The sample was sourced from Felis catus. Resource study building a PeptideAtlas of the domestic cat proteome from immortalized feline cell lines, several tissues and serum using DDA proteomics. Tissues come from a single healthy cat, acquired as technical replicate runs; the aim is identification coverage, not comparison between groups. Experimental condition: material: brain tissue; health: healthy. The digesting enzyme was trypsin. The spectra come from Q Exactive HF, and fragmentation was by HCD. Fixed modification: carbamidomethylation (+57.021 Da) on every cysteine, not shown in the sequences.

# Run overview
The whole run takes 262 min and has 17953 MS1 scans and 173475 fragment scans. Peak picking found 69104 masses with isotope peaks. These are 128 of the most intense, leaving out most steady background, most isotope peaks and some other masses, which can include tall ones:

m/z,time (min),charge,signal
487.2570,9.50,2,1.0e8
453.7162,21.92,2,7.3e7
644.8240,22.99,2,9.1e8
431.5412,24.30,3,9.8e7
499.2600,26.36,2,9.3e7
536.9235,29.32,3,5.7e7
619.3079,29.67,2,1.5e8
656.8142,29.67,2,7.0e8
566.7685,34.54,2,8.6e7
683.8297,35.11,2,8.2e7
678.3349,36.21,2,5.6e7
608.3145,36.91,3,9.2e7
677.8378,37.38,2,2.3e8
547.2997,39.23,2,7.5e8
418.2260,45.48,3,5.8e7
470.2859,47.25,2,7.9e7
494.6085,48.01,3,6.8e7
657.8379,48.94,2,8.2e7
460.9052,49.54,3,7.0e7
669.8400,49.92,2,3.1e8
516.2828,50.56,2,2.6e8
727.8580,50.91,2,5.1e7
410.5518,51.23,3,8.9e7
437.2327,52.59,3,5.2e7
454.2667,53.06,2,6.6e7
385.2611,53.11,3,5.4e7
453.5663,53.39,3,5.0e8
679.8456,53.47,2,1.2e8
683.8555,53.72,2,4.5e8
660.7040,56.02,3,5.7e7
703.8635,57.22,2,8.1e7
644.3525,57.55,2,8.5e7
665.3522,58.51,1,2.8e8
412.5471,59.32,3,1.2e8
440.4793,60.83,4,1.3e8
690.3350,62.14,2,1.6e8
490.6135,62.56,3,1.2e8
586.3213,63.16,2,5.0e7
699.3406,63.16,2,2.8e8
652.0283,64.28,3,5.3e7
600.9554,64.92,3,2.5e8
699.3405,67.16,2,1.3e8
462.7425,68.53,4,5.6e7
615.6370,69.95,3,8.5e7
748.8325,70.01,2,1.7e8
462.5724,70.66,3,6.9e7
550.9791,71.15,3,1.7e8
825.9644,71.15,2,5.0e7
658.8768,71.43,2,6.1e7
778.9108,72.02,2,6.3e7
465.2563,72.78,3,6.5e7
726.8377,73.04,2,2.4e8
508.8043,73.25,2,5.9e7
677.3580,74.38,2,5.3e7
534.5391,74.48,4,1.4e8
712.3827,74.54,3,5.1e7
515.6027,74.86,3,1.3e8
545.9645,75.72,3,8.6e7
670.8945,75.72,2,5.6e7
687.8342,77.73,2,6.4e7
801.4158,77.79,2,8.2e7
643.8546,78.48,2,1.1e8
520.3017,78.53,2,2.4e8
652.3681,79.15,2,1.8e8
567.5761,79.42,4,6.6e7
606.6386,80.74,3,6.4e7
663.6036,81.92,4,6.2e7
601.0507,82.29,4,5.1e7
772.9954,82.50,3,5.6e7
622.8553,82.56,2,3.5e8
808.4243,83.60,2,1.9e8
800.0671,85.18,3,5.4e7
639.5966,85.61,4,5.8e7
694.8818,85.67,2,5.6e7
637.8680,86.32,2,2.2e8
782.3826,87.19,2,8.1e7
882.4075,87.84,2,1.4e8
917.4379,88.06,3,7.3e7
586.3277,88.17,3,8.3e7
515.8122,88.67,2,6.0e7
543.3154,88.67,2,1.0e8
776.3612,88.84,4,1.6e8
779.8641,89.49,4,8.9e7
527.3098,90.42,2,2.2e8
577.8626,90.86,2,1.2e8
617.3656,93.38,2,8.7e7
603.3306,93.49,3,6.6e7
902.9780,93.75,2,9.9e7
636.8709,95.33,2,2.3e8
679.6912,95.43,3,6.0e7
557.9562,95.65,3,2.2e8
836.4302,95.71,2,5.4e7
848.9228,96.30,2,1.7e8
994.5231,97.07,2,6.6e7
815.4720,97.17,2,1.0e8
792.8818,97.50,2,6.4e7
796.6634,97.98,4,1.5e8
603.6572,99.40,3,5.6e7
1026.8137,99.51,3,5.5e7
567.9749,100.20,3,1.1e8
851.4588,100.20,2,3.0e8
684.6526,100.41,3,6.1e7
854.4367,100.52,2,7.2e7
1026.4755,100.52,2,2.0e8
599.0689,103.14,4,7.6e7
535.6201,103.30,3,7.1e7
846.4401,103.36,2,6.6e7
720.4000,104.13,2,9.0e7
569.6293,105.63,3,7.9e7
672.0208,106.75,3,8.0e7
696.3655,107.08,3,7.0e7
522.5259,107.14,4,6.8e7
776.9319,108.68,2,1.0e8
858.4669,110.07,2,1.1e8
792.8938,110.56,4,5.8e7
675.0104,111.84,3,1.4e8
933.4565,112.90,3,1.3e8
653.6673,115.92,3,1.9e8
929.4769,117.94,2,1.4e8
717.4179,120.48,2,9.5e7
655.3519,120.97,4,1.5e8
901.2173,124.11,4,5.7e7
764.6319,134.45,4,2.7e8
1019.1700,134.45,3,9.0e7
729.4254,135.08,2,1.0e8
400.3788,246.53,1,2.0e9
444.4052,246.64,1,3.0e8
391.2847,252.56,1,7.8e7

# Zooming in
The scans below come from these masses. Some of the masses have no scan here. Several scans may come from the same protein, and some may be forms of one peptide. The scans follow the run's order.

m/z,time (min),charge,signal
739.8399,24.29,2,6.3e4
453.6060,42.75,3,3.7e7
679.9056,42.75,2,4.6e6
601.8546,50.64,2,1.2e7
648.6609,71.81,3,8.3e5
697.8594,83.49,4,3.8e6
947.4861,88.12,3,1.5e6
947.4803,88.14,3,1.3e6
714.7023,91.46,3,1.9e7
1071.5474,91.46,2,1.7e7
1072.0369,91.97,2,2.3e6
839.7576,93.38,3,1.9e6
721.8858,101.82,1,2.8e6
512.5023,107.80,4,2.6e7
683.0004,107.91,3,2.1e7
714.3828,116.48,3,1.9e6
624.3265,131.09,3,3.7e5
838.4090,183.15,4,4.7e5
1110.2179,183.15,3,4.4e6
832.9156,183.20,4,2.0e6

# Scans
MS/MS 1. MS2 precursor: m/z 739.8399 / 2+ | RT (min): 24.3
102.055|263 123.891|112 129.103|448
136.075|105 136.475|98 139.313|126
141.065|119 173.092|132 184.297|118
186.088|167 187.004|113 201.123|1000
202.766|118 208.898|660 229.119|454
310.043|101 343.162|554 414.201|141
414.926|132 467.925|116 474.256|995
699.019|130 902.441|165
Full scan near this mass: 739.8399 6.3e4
Fragment matches: {"102.055": "immonium E", "129.103": "y1-H2O", "136.075": "immonium Y", "186.088": "int NA", "201.123": "a2", "229.119": "b2", "343.162": "b3", "414.201": "b4", "474.256": "y4"}
Leading candidate: DINAYNGQEPTEK (90%)

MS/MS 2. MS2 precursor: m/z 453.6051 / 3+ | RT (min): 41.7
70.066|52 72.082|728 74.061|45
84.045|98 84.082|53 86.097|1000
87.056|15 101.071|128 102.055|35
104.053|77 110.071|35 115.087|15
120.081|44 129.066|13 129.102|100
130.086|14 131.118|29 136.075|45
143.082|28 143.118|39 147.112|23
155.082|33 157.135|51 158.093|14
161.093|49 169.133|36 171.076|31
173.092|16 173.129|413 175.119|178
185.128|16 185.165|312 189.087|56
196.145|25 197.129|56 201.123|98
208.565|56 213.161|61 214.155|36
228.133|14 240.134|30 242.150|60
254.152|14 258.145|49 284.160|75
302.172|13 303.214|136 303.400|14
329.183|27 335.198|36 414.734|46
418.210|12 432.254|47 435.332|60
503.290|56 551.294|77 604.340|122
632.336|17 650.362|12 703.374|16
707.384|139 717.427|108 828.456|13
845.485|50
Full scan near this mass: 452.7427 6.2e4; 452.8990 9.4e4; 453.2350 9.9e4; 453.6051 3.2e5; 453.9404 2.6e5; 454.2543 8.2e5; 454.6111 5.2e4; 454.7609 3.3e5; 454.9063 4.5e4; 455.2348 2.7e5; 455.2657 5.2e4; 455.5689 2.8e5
Fragment matches: {"72.082": "immonium V", "74.061": "immonium T", "84.045": "immonium E-H2O", "84.082": "immonium K-NH3", "86.097": "immonium L/I", "101.071": "immonium Q", "102.055": "immonium E", "155.082": "int TA-H2O", "158.093": "y1-NH3", "161.093": "int TS-CO", "171.076": "int TS-H2O", "173.092": "int TA", "173.129": "int SL-CO", "175.119": "y1", "185.165": "a2", "189.087": "int TS", "201.123": "int SL", "213.161": "b2", "214.155": "int LQ-CO", "240.134": "int EK-H2O", "242.150": "int LQ", "258.145": "int EK", "284.160": "int ITS-H2O", "302.172": "int ITS", "303.214": "y2", "329.183": "int SLQ", "414.734": "y7-NH3++", "432.254": "y3", "503.290": "y4", "604.340": "y5", "717.427": "y6", "828.456": "y7-NH3", "845.485": "y7"}
Leading candidate: VITSLQLTAEKR (99%)

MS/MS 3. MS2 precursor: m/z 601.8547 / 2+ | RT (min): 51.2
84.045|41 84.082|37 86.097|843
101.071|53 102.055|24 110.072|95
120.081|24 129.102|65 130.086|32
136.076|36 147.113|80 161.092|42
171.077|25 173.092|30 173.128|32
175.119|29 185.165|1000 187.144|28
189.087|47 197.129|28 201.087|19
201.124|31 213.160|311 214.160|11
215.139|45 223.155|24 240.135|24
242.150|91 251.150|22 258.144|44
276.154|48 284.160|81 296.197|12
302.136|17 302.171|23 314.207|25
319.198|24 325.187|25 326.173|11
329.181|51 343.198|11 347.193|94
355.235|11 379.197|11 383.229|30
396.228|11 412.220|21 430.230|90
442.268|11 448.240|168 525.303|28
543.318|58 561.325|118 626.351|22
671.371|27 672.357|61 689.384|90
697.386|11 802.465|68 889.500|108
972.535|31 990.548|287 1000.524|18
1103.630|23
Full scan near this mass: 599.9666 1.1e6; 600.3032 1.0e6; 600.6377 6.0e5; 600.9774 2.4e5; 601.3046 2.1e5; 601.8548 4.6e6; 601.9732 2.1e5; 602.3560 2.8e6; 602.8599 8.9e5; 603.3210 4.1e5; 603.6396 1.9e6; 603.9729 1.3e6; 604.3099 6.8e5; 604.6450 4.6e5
Relative to scan 2, this peptide measures about 156.10 Da lighter. Recurring here: that scan's b2. Moved by the same mass: scan 2's y2 to 147.113 (y1 here), y3 to 276.154 (y2 here), y4 to 347.193 (y3 here), y5 to 448.240 (y4 here), y6 to 561.325 (y5 here).
Fragment matches: {"84.045": "immonium E-H2O", "84.082": "immonium K-NH3", "86.097": "immonium L/I", "101.071": "immonium Q", "102.055": "immonium E", "129.102": "y1-H2O", "130.086": "y1-NH3", "147.113": "y1", "161.092": "int TS-CO", "171.077": "int TS-H2O", "173.092": "int TA", "173.128": "int SL-CO", "185.165": "a2", "187.144": "int IT-CO", "189.087": "int TS", "197.129": "int IT-H2O", "201.087": "int AE", "201.124": "int SL", "213.160": "b2", "215.139": "int IT", "242.150": "int LQ", "258.144": "y2-H2O", "276.154": "y2", "284.160": "int ITS-H2O", "296.197": "b3-H2O", "302.136": "int TAE", "302.171": "int ITS", "314.207": "b3", "325.187": "int QLT-H2O", "329.181": "y3-H2O", "343.198": "int QLT", "347.193": "y3", "355.235": "int LQL", "383.229": "b4-H2O", "430.230": "y4-H2O", "442.268": "int SLQL", "448.240": "y4", "543.318": "y5-H2O", "561.325": "y5", "671.371": "y6-H2O", "672.357": "y6-NH3", "689.384": "y6", "802.465": "y7", "889.500": "y8", "972.535": "y9-H2O", "990.548": "y9", "1103.630": "y10"}
Leading candidate: VITSLQLTAEK (99%)

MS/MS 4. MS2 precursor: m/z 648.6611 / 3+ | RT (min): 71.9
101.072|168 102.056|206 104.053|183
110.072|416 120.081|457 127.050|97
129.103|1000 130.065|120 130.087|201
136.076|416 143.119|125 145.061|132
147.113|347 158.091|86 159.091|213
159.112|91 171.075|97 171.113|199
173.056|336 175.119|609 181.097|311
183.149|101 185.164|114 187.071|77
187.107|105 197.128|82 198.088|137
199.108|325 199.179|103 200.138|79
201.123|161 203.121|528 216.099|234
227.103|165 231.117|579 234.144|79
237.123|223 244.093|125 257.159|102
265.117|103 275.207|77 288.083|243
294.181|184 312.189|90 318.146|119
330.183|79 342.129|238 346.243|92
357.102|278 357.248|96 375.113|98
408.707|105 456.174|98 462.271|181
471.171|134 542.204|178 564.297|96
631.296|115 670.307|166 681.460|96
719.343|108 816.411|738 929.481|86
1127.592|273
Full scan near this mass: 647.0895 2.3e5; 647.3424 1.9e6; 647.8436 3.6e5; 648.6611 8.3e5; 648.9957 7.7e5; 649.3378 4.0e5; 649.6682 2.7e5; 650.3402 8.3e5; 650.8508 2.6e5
Fragment matches: {"102.056": "immonium E", "104.053": "immonium M", "129.103": "y1-H2O", "130.087": "y1-NH3", "145.061": "a2", "147.113": "y1", "173.056": "b2", "275.207": "y2", "288.083": "b3", "294.181": "int LPT-H2O", "312.189": "int LPT", "318.146": "int SVM", "330.183": "int VMV", "342.129": "int PED", "346.243": "y3", "357.102": "b4-H2O", "375.113": "b4", "408.707": "y7++", "456.174": "b5-H2O", "471.171": "int PEDE", "542.204": "int PEDEA", "564.297": "y10++", "719.343": "y6", "816.411": "y7", "929.481": "y8", "1127.592": "y10"}
Leading candidate: DGDSVMVLPTIPEDEAKK (99%)

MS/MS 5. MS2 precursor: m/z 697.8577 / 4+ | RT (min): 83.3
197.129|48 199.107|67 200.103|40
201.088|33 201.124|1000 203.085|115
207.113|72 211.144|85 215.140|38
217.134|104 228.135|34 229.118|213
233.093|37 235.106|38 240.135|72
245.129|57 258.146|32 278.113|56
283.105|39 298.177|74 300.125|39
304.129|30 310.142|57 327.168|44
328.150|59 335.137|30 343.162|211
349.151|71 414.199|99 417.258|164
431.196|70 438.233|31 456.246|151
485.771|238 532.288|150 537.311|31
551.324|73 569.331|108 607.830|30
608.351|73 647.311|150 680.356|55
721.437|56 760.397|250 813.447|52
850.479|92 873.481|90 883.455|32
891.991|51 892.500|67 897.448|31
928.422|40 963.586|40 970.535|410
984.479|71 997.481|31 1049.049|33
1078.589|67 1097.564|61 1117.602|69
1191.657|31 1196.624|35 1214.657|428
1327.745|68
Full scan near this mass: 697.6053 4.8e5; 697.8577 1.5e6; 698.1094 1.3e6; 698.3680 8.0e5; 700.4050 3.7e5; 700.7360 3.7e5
Fragment matches: {"199.107": "int PT", "201.124": "a2", "207.113": "int AY-CO", "211.144": "int LP", "217.134": "int PF-CO", "228.135": "int IN", "229.118": "b2", "235.106": "int AY", "240.135": "int EK-H2O", "245.129": "int PF", "258.146": "int EK", "278.113": "int YN", "310.142": "int EPT-H2O", "328.150": "int EPT", "335.137": "int YNG", "343.162": "b3", "349.151": "int NAY", "414.199": "b4", "417.258": "y3", "456.246": "int PTEK", "485.771": "y8++", "532.288": "y4", "569.331": "int PTEKL", "607.830": "y10++", "647.311": "y5", "760.397": "y6", "873.481": "y7", "891.991": "y15++", "970.535": "y8", "1049.049": "y18++", "1097.564": "y19-NH3++", "1117.602": "y9", "1214.657": "y10", "1327.745": "y11"}
Leading candidate: DINAYNGQEPTEKLPFPIIDDKNR selected as M+1 (65%) or DINAYN(+0.98)GQEPTEKLPFPIIDDKNR (35%)

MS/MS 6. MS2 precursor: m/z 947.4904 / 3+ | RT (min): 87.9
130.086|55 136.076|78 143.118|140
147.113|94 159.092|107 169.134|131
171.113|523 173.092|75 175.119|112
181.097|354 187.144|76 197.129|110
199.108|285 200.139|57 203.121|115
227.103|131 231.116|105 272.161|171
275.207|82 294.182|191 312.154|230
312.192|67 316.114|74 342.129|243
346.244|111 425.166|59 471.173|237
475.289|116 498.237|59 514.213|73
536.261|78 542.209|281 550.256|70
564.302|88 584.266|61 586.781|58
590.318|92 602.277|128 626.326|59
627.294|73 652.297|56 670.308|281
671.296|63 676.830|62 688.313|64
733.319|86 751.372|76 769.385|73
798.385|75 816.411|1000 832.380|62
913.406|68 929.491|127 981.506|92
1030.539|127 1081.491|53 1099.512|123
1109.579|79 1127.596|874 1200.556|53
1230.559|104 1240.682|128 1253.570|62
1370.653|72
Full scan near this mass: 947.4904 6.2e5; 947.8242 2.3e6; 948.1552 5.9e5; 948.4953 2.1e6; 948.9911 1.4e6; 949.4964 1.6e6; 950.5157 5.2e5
Compared with scan 4, this peptide measures about 896.49 Da heavier. Recurring here: that scan's y1, y2, y3, y7, y8, y10 and y10++.
Fragment matches: {"130.086": "y1-NH3", "143.118": "a2", "147.113": "y1", "159.092": "immonium W", "169.134": "int PV-CO", "171.113": "b2", "173.092": "int AT", "181.097": "int TP-H2O", "197.129": "int PV", "199.108": "int TP", "200.139": "int AK", "203.121": "int VM-CO", "227.103": "int PE", "231.116": "int VM", "272.161": "b3", "275.207": "y2", "294.182": "int LPT-H2O", "312.154": "int PVD", "312.192": "int LPT", "316.114": "int DEA", "342.129": "int PED", "346.244": "y3", "471.173": "int PEDE", "475.289": "y4", "498.237": "b9-NH3++", "542.209": "int PEDEA", "564.302": "y10++", "584.266": "b11-NH3++", "590.318": "y5", "626.326": "int PVDWK", "627.294": "b12-H2O++", "670.308": "int PEDEAK", "676.830": "b13-H2O++", "751.372": "b7-H2O", "769.385": "b7", "816.411": "y7", "929.491": "y8", "1030.539": "y9", "1109.579": "y10-H2O", "1127.596": "y10", "1240.682": "y11", "1253.570": "b12-H2O", "1370.653": "b13"}
Leading candidate: VATPVDWKDGDSVMVLPTIPEDEAKK (99%)

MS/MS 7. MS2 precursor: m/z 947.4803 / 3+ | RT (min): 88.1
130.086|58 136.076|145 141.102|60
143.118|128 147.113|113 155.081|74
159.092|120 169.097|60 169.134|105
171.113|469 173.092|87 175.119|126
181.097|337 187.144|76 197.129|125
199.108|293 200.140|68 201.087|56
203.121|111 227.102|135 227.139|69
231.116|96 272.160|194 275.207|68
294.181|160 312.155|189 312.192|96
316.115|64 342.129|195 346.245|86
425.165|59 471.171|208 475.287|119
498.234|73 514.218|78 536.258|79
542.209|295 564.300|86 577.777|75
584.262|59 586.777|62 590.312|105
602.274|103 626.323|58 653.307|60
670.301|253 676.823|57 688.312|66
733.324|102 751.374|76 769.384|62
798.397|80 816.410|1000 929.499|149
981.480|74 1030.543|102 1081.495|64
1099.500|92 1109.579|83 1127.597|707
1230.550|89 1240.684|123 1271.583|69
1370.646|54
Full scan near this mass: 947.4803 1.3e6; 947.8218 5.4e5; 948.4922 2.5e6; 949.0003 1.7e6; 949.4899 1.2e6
The same precursor as scan 6 and at about the same time. The peaks in common include scan 6's y4, y5, y7, y8, y9, y10, y10++ and y11.
Fragment matches: {"130.086": "y1-NH3", "143.118": "a2", "147.113": "y1", "155.081": "int AT-H2O", "159.092": "immonium W", "169.134": "int PV-CO", "171.113": "b2", "173.092": "int AT", "181.097": "int TP-H2O", "197.129": "int PV", "199.108": "int TP", "200.140": "int AK", "201.087": "int EA", "203.121": "int VM-CO", "227.102": "int PE", "231.116": "int VM", "272.160": "b3", "275.207": "y2", "294.181": "int LPT-H2O", "312.155": "int PVD", "312.192": "int LPT", "316.115": "int DEA", "342.129": "int PED", "346.245": "y3", "471.171": "int PEDE", "475.287": "y4", "498.234": "int PVDW", "542.209": "int PEDEA", "564.300": "y10++", "584.262": "b11-NH3++", "590.312": "y5", "670.301": "int PEDEAK", "676.823": "b13-H2O++", "751.374": "b7-H2O", "769.384": "b7", "798.397": "y7-H2O", "816.410": "y7", "929.499": "y8", "1030.543": "y9", "1109.579": "y10-H2O", "1127.597": "y10", "1240.684": "y11", "1271.583": "b12", "1370.646": "b13"}
Leading candidate: VATPVDWKDGDSVMVLPTIPEDEAKK (99%)

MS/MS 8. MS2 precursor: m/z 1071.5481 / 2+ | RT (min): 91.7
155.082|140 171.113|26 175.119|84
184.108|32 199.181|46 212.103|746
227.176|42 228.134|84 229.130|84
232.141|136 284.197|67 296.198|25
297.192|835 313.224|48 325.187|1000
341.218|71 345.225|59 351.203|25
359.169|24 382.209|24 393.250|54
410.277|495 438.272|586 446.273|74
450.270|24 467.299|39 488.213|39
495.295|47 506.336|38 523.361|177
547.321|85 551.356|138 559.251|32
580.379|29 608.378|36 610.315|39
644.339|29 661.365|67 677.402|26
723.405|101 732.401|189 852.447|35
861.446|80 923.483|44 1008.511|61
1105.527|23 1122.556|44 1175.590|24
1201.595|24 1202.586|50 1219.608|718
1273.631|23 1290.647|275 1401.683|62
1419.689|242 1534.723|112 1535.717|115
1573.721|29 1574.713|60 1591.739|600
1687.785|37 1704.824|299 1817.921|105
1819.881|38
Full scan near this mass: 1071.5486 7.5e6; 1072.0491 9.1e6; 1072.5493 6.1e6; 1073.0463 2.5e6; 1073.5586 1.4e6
Fragment matches: {"155.082": "b2", "171.113": "int GL", "175.119": "y1", "184.108": "a3", "199.181": "int LL-CO", "212.103": "b3", "227.176": "int LL", "228.134": "int GGL", "232.141": "y2", "284.197": "int GLL", "297.192": "a4", "325.187": "b4", "341.218": "int GGLL", "345.225": "y3", "359.169": "int PNF", "410.277": "a5", "438.272": "b5", "446.273": "y4", "488.213": "int PNFE", "523.361": "a6", "547.321": "y5", "551.356": "b6", "559.251": "int PNFEA", "580.379": "a7", "608.378": "b7", "644.339": "y6-NH3", "661.365": "y6", "723.405": "b8", "732.401": "y7", "852.447": "b9", "861.446": "y8", "923.483": "b10", "1008.511": "y9", "1105.527": "y10-NH3", "1122.556": "y10", "1201.595": "y11-H2O", "1202.586": "y11-NH3", "1219.608": "y11", "1290.647": "y12", "1401.683": "y13-H2O", "1419.689": "y13", "1534.723": "y14", "1535.717": "y14 isotope", "1573.721": "y15-H2O", "1574.713": "y15-NH3", "1591.739": "y15", "1687.785": "y16-NH3", "1704.824": "y16", "1817.921": "y17"}
Leading candidate: PGGLLLGDEAPNFEANTTIGR (99%)

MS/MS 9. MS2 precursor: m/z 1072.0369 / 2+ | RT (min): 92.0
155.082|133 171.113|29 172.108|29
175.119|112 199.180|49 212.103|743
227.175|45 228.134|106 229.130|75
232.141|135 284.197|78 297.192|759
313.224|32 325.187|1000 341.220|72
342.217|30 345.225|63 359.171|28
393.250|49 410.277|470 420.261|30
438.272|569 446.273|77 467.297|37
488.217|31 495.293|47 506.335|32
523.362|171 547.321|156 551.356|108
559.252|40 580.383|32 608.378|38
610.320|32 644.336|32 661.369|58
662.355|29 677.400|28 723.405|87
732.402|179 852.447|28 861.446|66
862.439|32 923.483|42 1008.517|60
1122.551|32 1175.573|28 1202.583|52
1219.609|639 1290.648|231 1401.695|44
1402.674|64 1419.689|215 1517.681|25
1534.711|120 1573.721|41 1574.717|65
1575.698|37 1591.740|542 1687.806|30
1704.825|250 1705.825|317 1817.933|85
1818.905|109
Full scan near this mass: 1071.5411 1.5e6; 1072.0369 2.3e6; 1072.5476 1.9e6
Fragment matches: {"155.082": "b2", "171.113": "int GL", "175.119": "y1", "199.180": "int LL-CO", "212.103": "b3", "227.175": "int LL", "228.134": "int GGL", "232.141": "y2", "284.197": "int GLL", "297.192": "a4", "325.187": "b4", "341.220": "int GGLL", "345.225": "y3", "359.171": "int PNF", "410.277": "a5", "420.261": "b5-H2O", "438.272": "b5", "446.273": "y4", "488.217": "int PNFE", "523.362": "a6", "547.321": "y5", "551.356": "b6", "559.252": "int PNFEA", "580.383": "a7", "608.378": "b7", "644.336": "y6-NH3", "661.369": "y6", "723.405": "b8", "732.402": "y7", "852.447": "b9", "861.446": "y8", "923.483": "b10", "1008.517": "y9", "1122.551": "y10", "1202.583": "y11-NH3", "1219.609": "y11", "1290.648": "y12", "1402.674": "y13-NH3", "1419.689": "y13", "1517.681": "y14-NH3", "1534.711": "y14", "1573.721": "y15-H2O", "1574.717": "y15-NH3", "1591.740": "y15", "1687.806": "y16-NH3", "1704.825": "y16", "1705.825": "y16 isotope"}
Leading candidate: PGGLLLGDEAPNFEANTTIGR selected as M+1 (90%)

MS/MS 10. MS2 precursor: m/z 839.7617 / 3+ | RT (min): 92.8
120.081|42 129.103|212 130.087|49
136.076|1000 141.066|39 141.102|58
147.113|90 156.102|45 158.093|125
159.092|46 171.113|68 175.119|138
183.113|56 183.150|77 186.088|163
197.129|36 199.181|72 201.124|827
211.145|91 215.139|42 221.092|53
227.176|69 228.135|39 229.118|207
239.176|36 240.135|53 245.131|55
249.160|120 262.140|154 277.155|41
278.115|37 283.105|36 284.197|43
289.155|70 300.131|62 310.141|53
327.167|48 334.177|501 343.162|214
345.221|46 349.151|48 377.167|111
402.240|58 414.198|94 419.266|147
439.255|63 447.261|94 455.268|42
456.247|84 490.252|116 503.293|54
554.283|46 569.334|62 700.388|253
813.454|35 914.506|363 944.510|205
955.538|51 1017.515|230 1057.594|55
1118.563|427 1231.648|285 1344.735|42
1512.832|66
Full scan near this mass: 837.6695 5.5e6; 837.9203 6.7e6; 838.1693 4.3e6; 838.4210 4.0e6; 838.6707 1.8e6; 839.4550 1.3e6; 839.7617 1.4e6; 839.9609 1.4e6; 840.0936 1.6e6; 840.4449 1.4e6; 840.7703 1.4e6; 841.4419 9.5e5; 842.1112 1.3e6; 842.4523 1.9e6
Against scan 1, the neutral mass is about 1038.60 Da heavier. The peaks in common include scan 1's b2, b3 and b4. Moved by the same mass: that scan's y4 to 1512.832 (y13 here).
Fragment matches: {"120.081": "immonium F", "129.103": "y1-H2O", "130.087": "y1-NH3", "136.076": "immonium Y", "147.113": "y1", "158.093": "int NA-CO", "183.150": "int LP-CO", "186.088": "int NA", "199.181": "int II-CO", "201.124": "a2", "211.145": "int LP", "227.176": "int II", "228.135": "int IN", "229.118": "b2", "245.131": "int PF", "262.140": "y2", "278.115": "int YN", "300.131": "int NGQ", "343.162": "b3", "349.151": "int NAY", "377.167": "y3", "414.198": "b4", "439.255": "int PIID", "455.268": "int LPFP", "456.247": "int PTEK", "490.252": "y4", "554.283": "int PIIDD", "700.388": "y6", "944.510": "y8", "1057.594": "y9", "1512.832": "y13"}
Leading candidate: DINAYNGQEPTEKLPFPIIDDK (99%)

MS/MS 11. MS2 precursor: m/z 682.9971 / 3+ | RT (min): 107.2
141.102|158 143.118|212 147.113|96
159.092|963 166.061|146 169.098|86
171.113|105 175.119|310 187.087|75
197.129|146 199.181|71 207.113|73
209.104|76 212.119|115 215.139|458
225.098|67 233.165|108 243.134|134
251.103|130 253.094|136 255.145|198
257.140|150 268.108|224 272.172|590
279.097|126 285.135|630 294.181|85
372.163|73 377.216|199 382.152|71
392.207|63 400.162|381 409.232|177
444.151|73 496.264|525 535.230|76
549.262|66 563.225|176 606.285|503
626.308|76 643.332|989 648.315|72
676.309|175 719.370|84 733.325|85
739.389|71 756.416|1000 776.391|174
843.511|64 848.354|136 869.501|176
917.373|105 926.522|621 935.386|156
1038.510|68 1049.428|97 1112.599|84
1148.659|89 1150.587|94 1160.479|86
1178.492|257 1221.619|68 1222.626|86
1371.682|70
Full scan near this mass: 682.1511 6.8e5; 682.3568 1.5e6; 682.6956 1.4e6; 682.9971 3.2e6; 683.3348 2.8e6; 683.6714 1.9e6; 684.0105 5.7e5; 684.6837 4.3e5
Fragment matches: {"143.118": "int LG-CO", "159.092": "immonium W", "171.113": "int LG", "175.119": "y1", "225.098": "int SH", "251.103": "int DY-CO", "253.094": "int HD", "255.145": "y2-NH3", "257.140": "a2", "272.172": "y2", "279.097": "int DY", "285.135": "b2", "372.163": "a3", "382.152": "b3-H2O", "392.207": "y3-NH3", "400.162": "b3", "409.232": "y3", "496.264": "y4", "535.230": "a4", "563.225": "b4", "626.308": "y5-NH3", "643.332": "y5", "648.315": "a5", "676.309": "b5", "733.325": "b6", "739.389": "y6-NH3", "756.416": "y6", "848.354": "b7", "869.501": "y7", "917.373": "b8-H2O", "926.522": "y8", "935.386": "b8", "1112.599": "y9", "1160.479": "b10-H2O", "1178.492": "b10", "1371.682": "y12"}
Leading candidate: FHDYLGDSWGILFSHPR (99%)
Likely also present: ELFSPLHALNFGIGGDTTR, charge 3, m/z 682.36; its peaks: b2 243.134, y3 377.216, y5 549.262, y6 606.285, y7 719.370, y8 776.391, y11 1150.587, y12 1221.619

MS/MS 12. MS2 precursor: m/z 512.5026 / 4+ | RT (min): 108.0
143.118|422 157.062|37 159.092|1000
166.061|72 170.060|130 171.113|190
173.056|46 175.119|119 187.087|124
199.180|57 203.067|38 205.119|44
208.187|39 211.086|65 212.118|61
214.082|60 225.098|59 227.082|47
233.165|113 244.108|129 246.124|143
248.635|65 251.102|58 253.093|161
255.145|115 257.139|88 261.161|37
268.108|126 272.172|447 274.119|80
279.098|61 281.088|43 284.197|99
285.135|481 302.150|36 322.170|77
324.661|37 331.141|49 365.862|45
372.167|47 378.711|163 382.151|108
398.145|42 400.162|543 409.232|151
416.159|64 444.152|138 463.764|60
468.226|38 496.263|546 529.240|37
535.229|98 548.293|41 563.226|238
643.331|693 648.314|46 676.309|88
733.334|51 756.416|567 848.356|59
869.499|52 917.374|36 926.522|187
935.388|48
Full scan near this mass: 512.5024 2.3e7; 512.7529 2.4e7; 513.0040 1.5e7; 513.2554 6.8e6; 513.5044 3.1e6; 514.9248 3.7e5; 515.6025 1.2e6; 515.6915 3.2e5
Same neutral mass as scan 11, in a different charge state. The peaks in common include that scan's y1, y2, y3, y4, y5, y6, y7 and y8.
Fragment matches: {"143.118": "int LG-CO", "159.092": "immonium W", "171.113": "int LG", "173.056": "int GD", "175.119": "y1", "203.067": "int DS", "205.119": "y3++", "225.098": "int SH", "233.165": "int LF-CO", "244.108": "int WG", "246.124": "int SW-CO", "248.635": "y4++", "251.102": "int DY-CO", "253.093": "int HD", "255.145": "y2-NH3", "257.139": "a2", "261.161": "int LF", "272.172": "y2", "274.119": "int SW", "279.098": "int DY", "284.197": "int GIL", "285.135": "b2", "322.170": "y5++", "331.141": "int SWG", "372.167": "a3", "378.711": "y6++", "382.151": "b3-H2O", "400.162": "b3", "409.232": "y3", "416.159": "int HDY", "463.764": "y8++", "496.263": "y4", "529.240": "int HDYL", "535.229": "a4", "548.293": "y9-NH3++", "563.226": "b4", "643.331": "y5", "648.314": "a5", "676.309": "b5", "733.334": "b6", "756.416": "y6", "848.356": "b7", "869.499": "y7", "917.374": "b8-H2O", "926.522": "y8", "935.388": "b8"}
Leading candidate: FHDYLGDSWGILFSHPR (99%)

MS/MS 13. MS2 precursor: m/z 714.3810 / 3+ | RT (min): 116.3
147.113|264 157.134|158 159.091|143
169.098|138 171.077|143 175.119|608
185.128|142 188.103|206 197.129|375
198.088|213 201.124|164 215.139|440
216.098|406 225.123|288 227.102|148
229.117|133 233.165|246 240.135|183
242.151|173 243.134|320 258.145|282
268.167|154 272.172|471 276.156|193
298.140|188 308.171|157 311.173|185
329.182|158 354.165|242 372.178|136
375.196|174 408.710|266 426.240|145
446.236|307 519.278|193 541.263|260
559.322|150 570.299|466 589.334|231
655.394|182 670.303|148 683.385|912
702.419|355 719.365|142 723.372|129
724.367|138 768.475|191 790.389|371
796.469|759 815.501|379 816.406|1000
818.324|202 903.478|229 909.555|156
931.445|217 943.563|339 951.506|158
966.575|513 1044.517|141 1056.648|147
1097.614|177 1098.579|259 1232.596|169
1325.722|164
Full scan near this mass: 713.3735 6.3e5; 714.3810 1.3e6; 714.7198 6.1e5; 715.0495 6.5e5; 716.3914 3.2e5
Fragment matches: {"147.113": "y1", "258.145": "y2-H2O", "276.156": "y2", "298.140": "int PAE", "311.173": "int AEK-H2O", "329.182": "int AEK", "408.710": "y7++", "519.278": "y4", "541.263": "int PAEKD", "570.299": "b5", "655.394": "a6", "670.303": "int PAEKDE", "683.385": "b6", "719.365": "y6", "768.475": "a7", "796.469": "b7", "816.406": "y7", "909.555": "b8", "931.445": "y8", "966.575": "b9", "1044.517": "y9", "1097.614": "b10", "1232.596": "y11", "1325.722": "b12"}
Leading candidate: NRDLAILLGMLDPAEKDEK (99%)

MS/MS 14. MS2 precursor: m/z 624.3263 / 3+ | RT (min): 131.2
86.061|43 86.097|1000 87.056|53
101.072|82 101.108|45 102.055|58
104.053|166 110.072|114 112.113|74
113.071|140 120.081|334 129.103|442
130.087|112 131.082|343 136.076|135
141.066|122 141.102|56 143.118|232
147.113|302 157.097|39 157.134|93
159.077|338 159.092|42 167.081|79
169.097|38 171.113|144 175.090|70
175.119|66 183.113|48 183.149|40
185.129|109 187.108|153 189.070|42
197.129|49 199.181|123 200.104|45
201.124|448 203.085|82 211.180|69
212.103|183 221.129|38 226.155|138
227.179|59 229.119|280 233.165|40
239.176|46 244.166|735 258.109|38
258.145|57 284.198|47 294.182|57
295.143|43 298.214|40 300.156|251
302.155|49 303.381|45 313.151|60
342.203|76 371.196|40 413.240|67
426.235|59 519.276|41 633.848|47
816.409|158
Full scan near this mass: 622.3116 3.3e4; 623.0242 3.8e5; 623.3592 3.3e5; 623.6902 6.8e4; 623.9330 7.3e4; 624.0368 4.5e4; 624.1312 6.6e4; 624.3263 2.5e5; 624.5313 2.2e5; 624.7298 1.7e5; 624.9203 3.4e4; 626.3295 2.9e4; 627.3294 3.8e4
Against scan 13, the neutral mass is about 270.16 Da lighter. Shared peaks include scan 13's y1, y4 and y7.
Fragment matches: {"86.097": "immonium L/I", "101.108": "immonium K", "102.055": "immonium E", "104.053": "immonium M", "129.103": "y1-H2O", "130.087": "y1-NH3", "147.113": "y1", "201.124": "a2", "229.119": "b2", "258.145": "y2-H2O", "284.198": "int LLG", "298.214": "int LAI", "300.156": "b3", "302.155": "int LGM", "413.240": "b4", "426.235": "int PAEK", "519.276": "y4", "816.409": "y7"}
Leading candidate: DLAILLGMLDPAEKDEK (90%)

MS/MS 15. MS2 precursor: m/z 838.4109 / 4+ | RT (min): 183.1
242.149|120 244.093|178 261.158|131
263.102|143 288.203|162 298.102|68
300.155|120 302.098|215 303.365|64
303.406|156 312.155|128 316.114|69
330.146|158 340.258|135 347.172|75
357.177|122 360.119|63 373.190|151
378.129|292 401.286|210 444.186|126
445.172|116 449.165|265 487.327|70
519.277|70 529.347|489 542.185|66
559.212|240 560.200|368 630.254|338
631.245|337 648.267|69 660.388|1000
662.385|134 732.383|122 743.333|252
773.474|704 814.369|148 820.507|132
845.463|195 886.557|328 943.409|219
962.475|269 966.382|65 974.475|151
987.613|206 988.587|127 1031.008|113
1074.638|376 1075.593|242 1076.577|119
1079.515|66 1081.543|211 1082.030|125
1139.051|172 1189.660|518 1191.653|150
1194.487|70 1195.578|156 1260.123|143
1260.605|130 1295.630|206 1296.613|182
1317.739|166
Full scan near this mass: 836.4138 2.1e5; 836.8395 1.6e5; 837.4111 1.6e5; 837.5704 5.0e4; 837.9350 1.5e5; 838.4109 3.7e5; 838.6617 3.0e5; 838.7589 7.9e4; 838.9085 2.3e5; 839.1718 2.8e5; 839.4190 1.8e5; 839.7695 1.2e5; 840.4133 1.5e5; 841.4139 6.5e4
Fragment matches: {"242.149": "int QL", "263.102": "int FD", "288.203": "y2", "300.155": "int DAI", "302.098": "int DDA", "330.146": "b3-NH3", "347.172": "b3", "373.190": "int IMQ", "378.129": "int FDD", "401.286": "y3", "444.186": "b4-H2O", "445.172": "b4-NH3", "449.165": "int AFDD", "529.347": "y4", "559.212": "b5-H2O", "560.200": "b5-NH3", "630.254": "b6-H2O", "631.245": "b6-NH3", "648.267": "b6", "660.388": "y5", "743.333": "b7-H2O", "773.474": "y6", "814.369": "b8-H2O", "886.557": "y7", "943.409": "b9-H2O", "974.475": "y16++", "987.613": "y8", "1031.008": "y17++", "1074.638": "y9", "1081.543": "y18++", "1139.051": "y19++", "1189.660": "y10", "1195.578": "y20++", "1260.123": "y21++", "1295.630": "y22++", "1317.739": "y11"}
Leading candidate: QAFDDAIAELDTLNEDSYKDSTLIMQLLR and a sodium ion in place of a proton (+21.982 Da), position not fixed by the fragments (90%)

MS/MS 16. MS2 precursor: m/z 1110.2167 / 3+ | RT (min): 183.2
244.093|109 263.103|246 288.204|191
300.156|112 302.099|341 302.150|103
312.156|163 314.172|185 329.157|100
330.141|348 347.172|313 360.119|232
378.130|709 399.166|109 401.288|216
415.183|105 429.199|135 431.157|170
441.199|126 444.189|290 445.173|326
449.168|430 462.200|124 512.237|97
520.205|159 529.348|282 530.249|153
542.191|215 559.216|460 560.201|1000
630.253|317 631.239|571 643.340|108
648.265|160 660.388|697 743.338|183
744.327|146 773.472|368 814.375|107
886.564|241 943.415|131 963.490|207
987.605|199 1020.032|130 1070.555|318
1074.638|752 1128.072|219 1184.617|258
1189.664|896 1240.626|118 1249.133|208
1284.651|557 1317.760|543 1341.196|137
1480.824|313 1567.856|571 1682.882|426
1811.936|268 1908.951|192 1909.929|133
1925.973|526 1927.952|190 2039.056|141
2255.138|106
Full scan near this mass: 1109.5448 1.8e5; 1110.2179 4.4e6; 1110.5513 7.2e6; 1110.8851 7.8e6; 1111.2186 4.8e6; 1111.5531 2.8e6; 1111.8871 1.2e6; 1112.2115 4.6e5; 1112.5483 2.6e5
Against scan 15, this peptide measures about 21.99 Da lighter. Recurring here: that scan's y4, y5, y6, y7, y8, y9, y10 and y11. Shifted by that mass, divided by the ion's charge: scan 15's y16++ to 963.490, y17++ to 1020.032, y18++ to 1070.555, y19++ to 1128.072, y21++ to 1249.133.
Fragment matches: {"244.093": "int NE", "263.103": "int FD", "288.204": "y2", "300.156": "int DAI", "302.099": "int DDA", "314.172": "int IAE", "347.172": "b3", "378.130": "int FDD", "401.288": "y3", "415.183": "int DDAI", "429.199": "int AELD", "444.189": "b4-H2O", "445.173": "b4-NH3", "449.168": "int AFDD", "462.200": "b4", "529.348": "y4", "559.216": "b5-H2O", "560.201": "b5-NH3", "630.253": "b6-H2O", "631.239": "b6-NH3", "648.265": "b6", "660.388": "y5", "743.338": "b7-H2O", "744.327": "b7-NH3", "773.472": "y6", "814.375": "b8-H2O", "886.564": "y7", "943.415": "b9-H2O", "963.490": "y16++", "987.605": "y8", "1020.032": "y17++", "1070.555": "y18++", "1074.638": "y9", "1128.072": "y19++", "1184.617": "y20++", "1189.664": "y10", "1240.626": "y21-NH3++", "1249.133": "y21++", "1284.651": "y22++", "1317.760": "y11", "1341.196": "y23++", "1480.824": "y12", "1567.856": "y13", "1682.882": "y14", "1811.936": "y15", "1908.951": "y16-NH3", "1925.973": "y16", "2039.056": "y17", "2255.138": "y19"}
Leading candidate: QAFDDAIAELDTLNEDSYKDSTLIMQLLR (99%)

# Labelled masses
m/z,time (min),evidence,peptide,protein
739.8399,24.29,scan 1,DINAYNGQEPTEK,PRDX6
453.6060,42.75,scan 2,VITSLQLTAEKR,PRDX6
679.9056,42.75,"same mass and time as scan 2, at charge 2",VITSLQLTAEKR,PRDX6
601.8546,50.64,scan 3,VITSLQLTAEK,PRDX6
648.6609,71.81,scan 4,DGDSVMVLPTIPEDEAKK,PRDX6
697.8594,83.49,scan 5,DINAYNGQEPTEKLPFPIIDDKNR selected as M+1 (uncertain),PRDX6
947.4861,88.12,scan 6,VATPVDWKDGDSVMVLPTIPEDEAKK,PRDX6
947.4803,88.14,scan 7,VATPVDWKDGDSVMVLPTIPEDEAKK,PRDX6
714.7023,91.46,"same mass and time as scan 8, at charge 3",PGGLLLGDEAPNFEANTTIGR,PRDX6
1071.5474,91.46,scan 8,PGGLLLGDEAPNFEANTTIGR,PRDX6
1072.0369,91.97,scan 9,PGGLLLGDEAPNFEANTTIGR selected as M+1,PRDX6
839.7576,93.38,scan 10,DINAYNGQEPTEKLPFPIIDDK,PRDX6
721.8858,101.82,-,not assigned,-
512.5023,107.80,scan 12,FHDYLGDSWGILFSHPR,PRDX6
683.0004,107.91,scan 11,FHDYLGDSWGILFSHPR,PRDX6
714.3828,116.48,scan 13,NRDLAILLGMLDPAEKDEK,PRDX6
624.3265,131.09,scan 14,DLAILLGMLDPAEKDEK,PRDX6
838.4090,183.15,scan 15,"QAFDDAIAELDTLNEDSYKDSTLIMQLLR plus a sodium ion in place of a proton (+21.982 Da), site not determined",YWHAH
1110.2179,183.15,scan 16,QAFDDAIAELDTLNEDSYKDSTLIMQLLR,YWHAH
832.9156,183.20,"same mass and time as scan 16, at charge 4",QAFDDAIAELDTLNEDSYKDSTLIMQLLR,YWHAH

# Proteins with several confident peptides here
- Scans 1, 2, 3, 4, 5, 6, 7, 8, 9, 10, 11, 12, 13 and 14: 11 peptides of Peroxiredoxin-6 (PRDX6, A0ABI7WDJ7). These scans cover residues 2-22, 25-41, 85-125 and 163-200 of its 224 residues.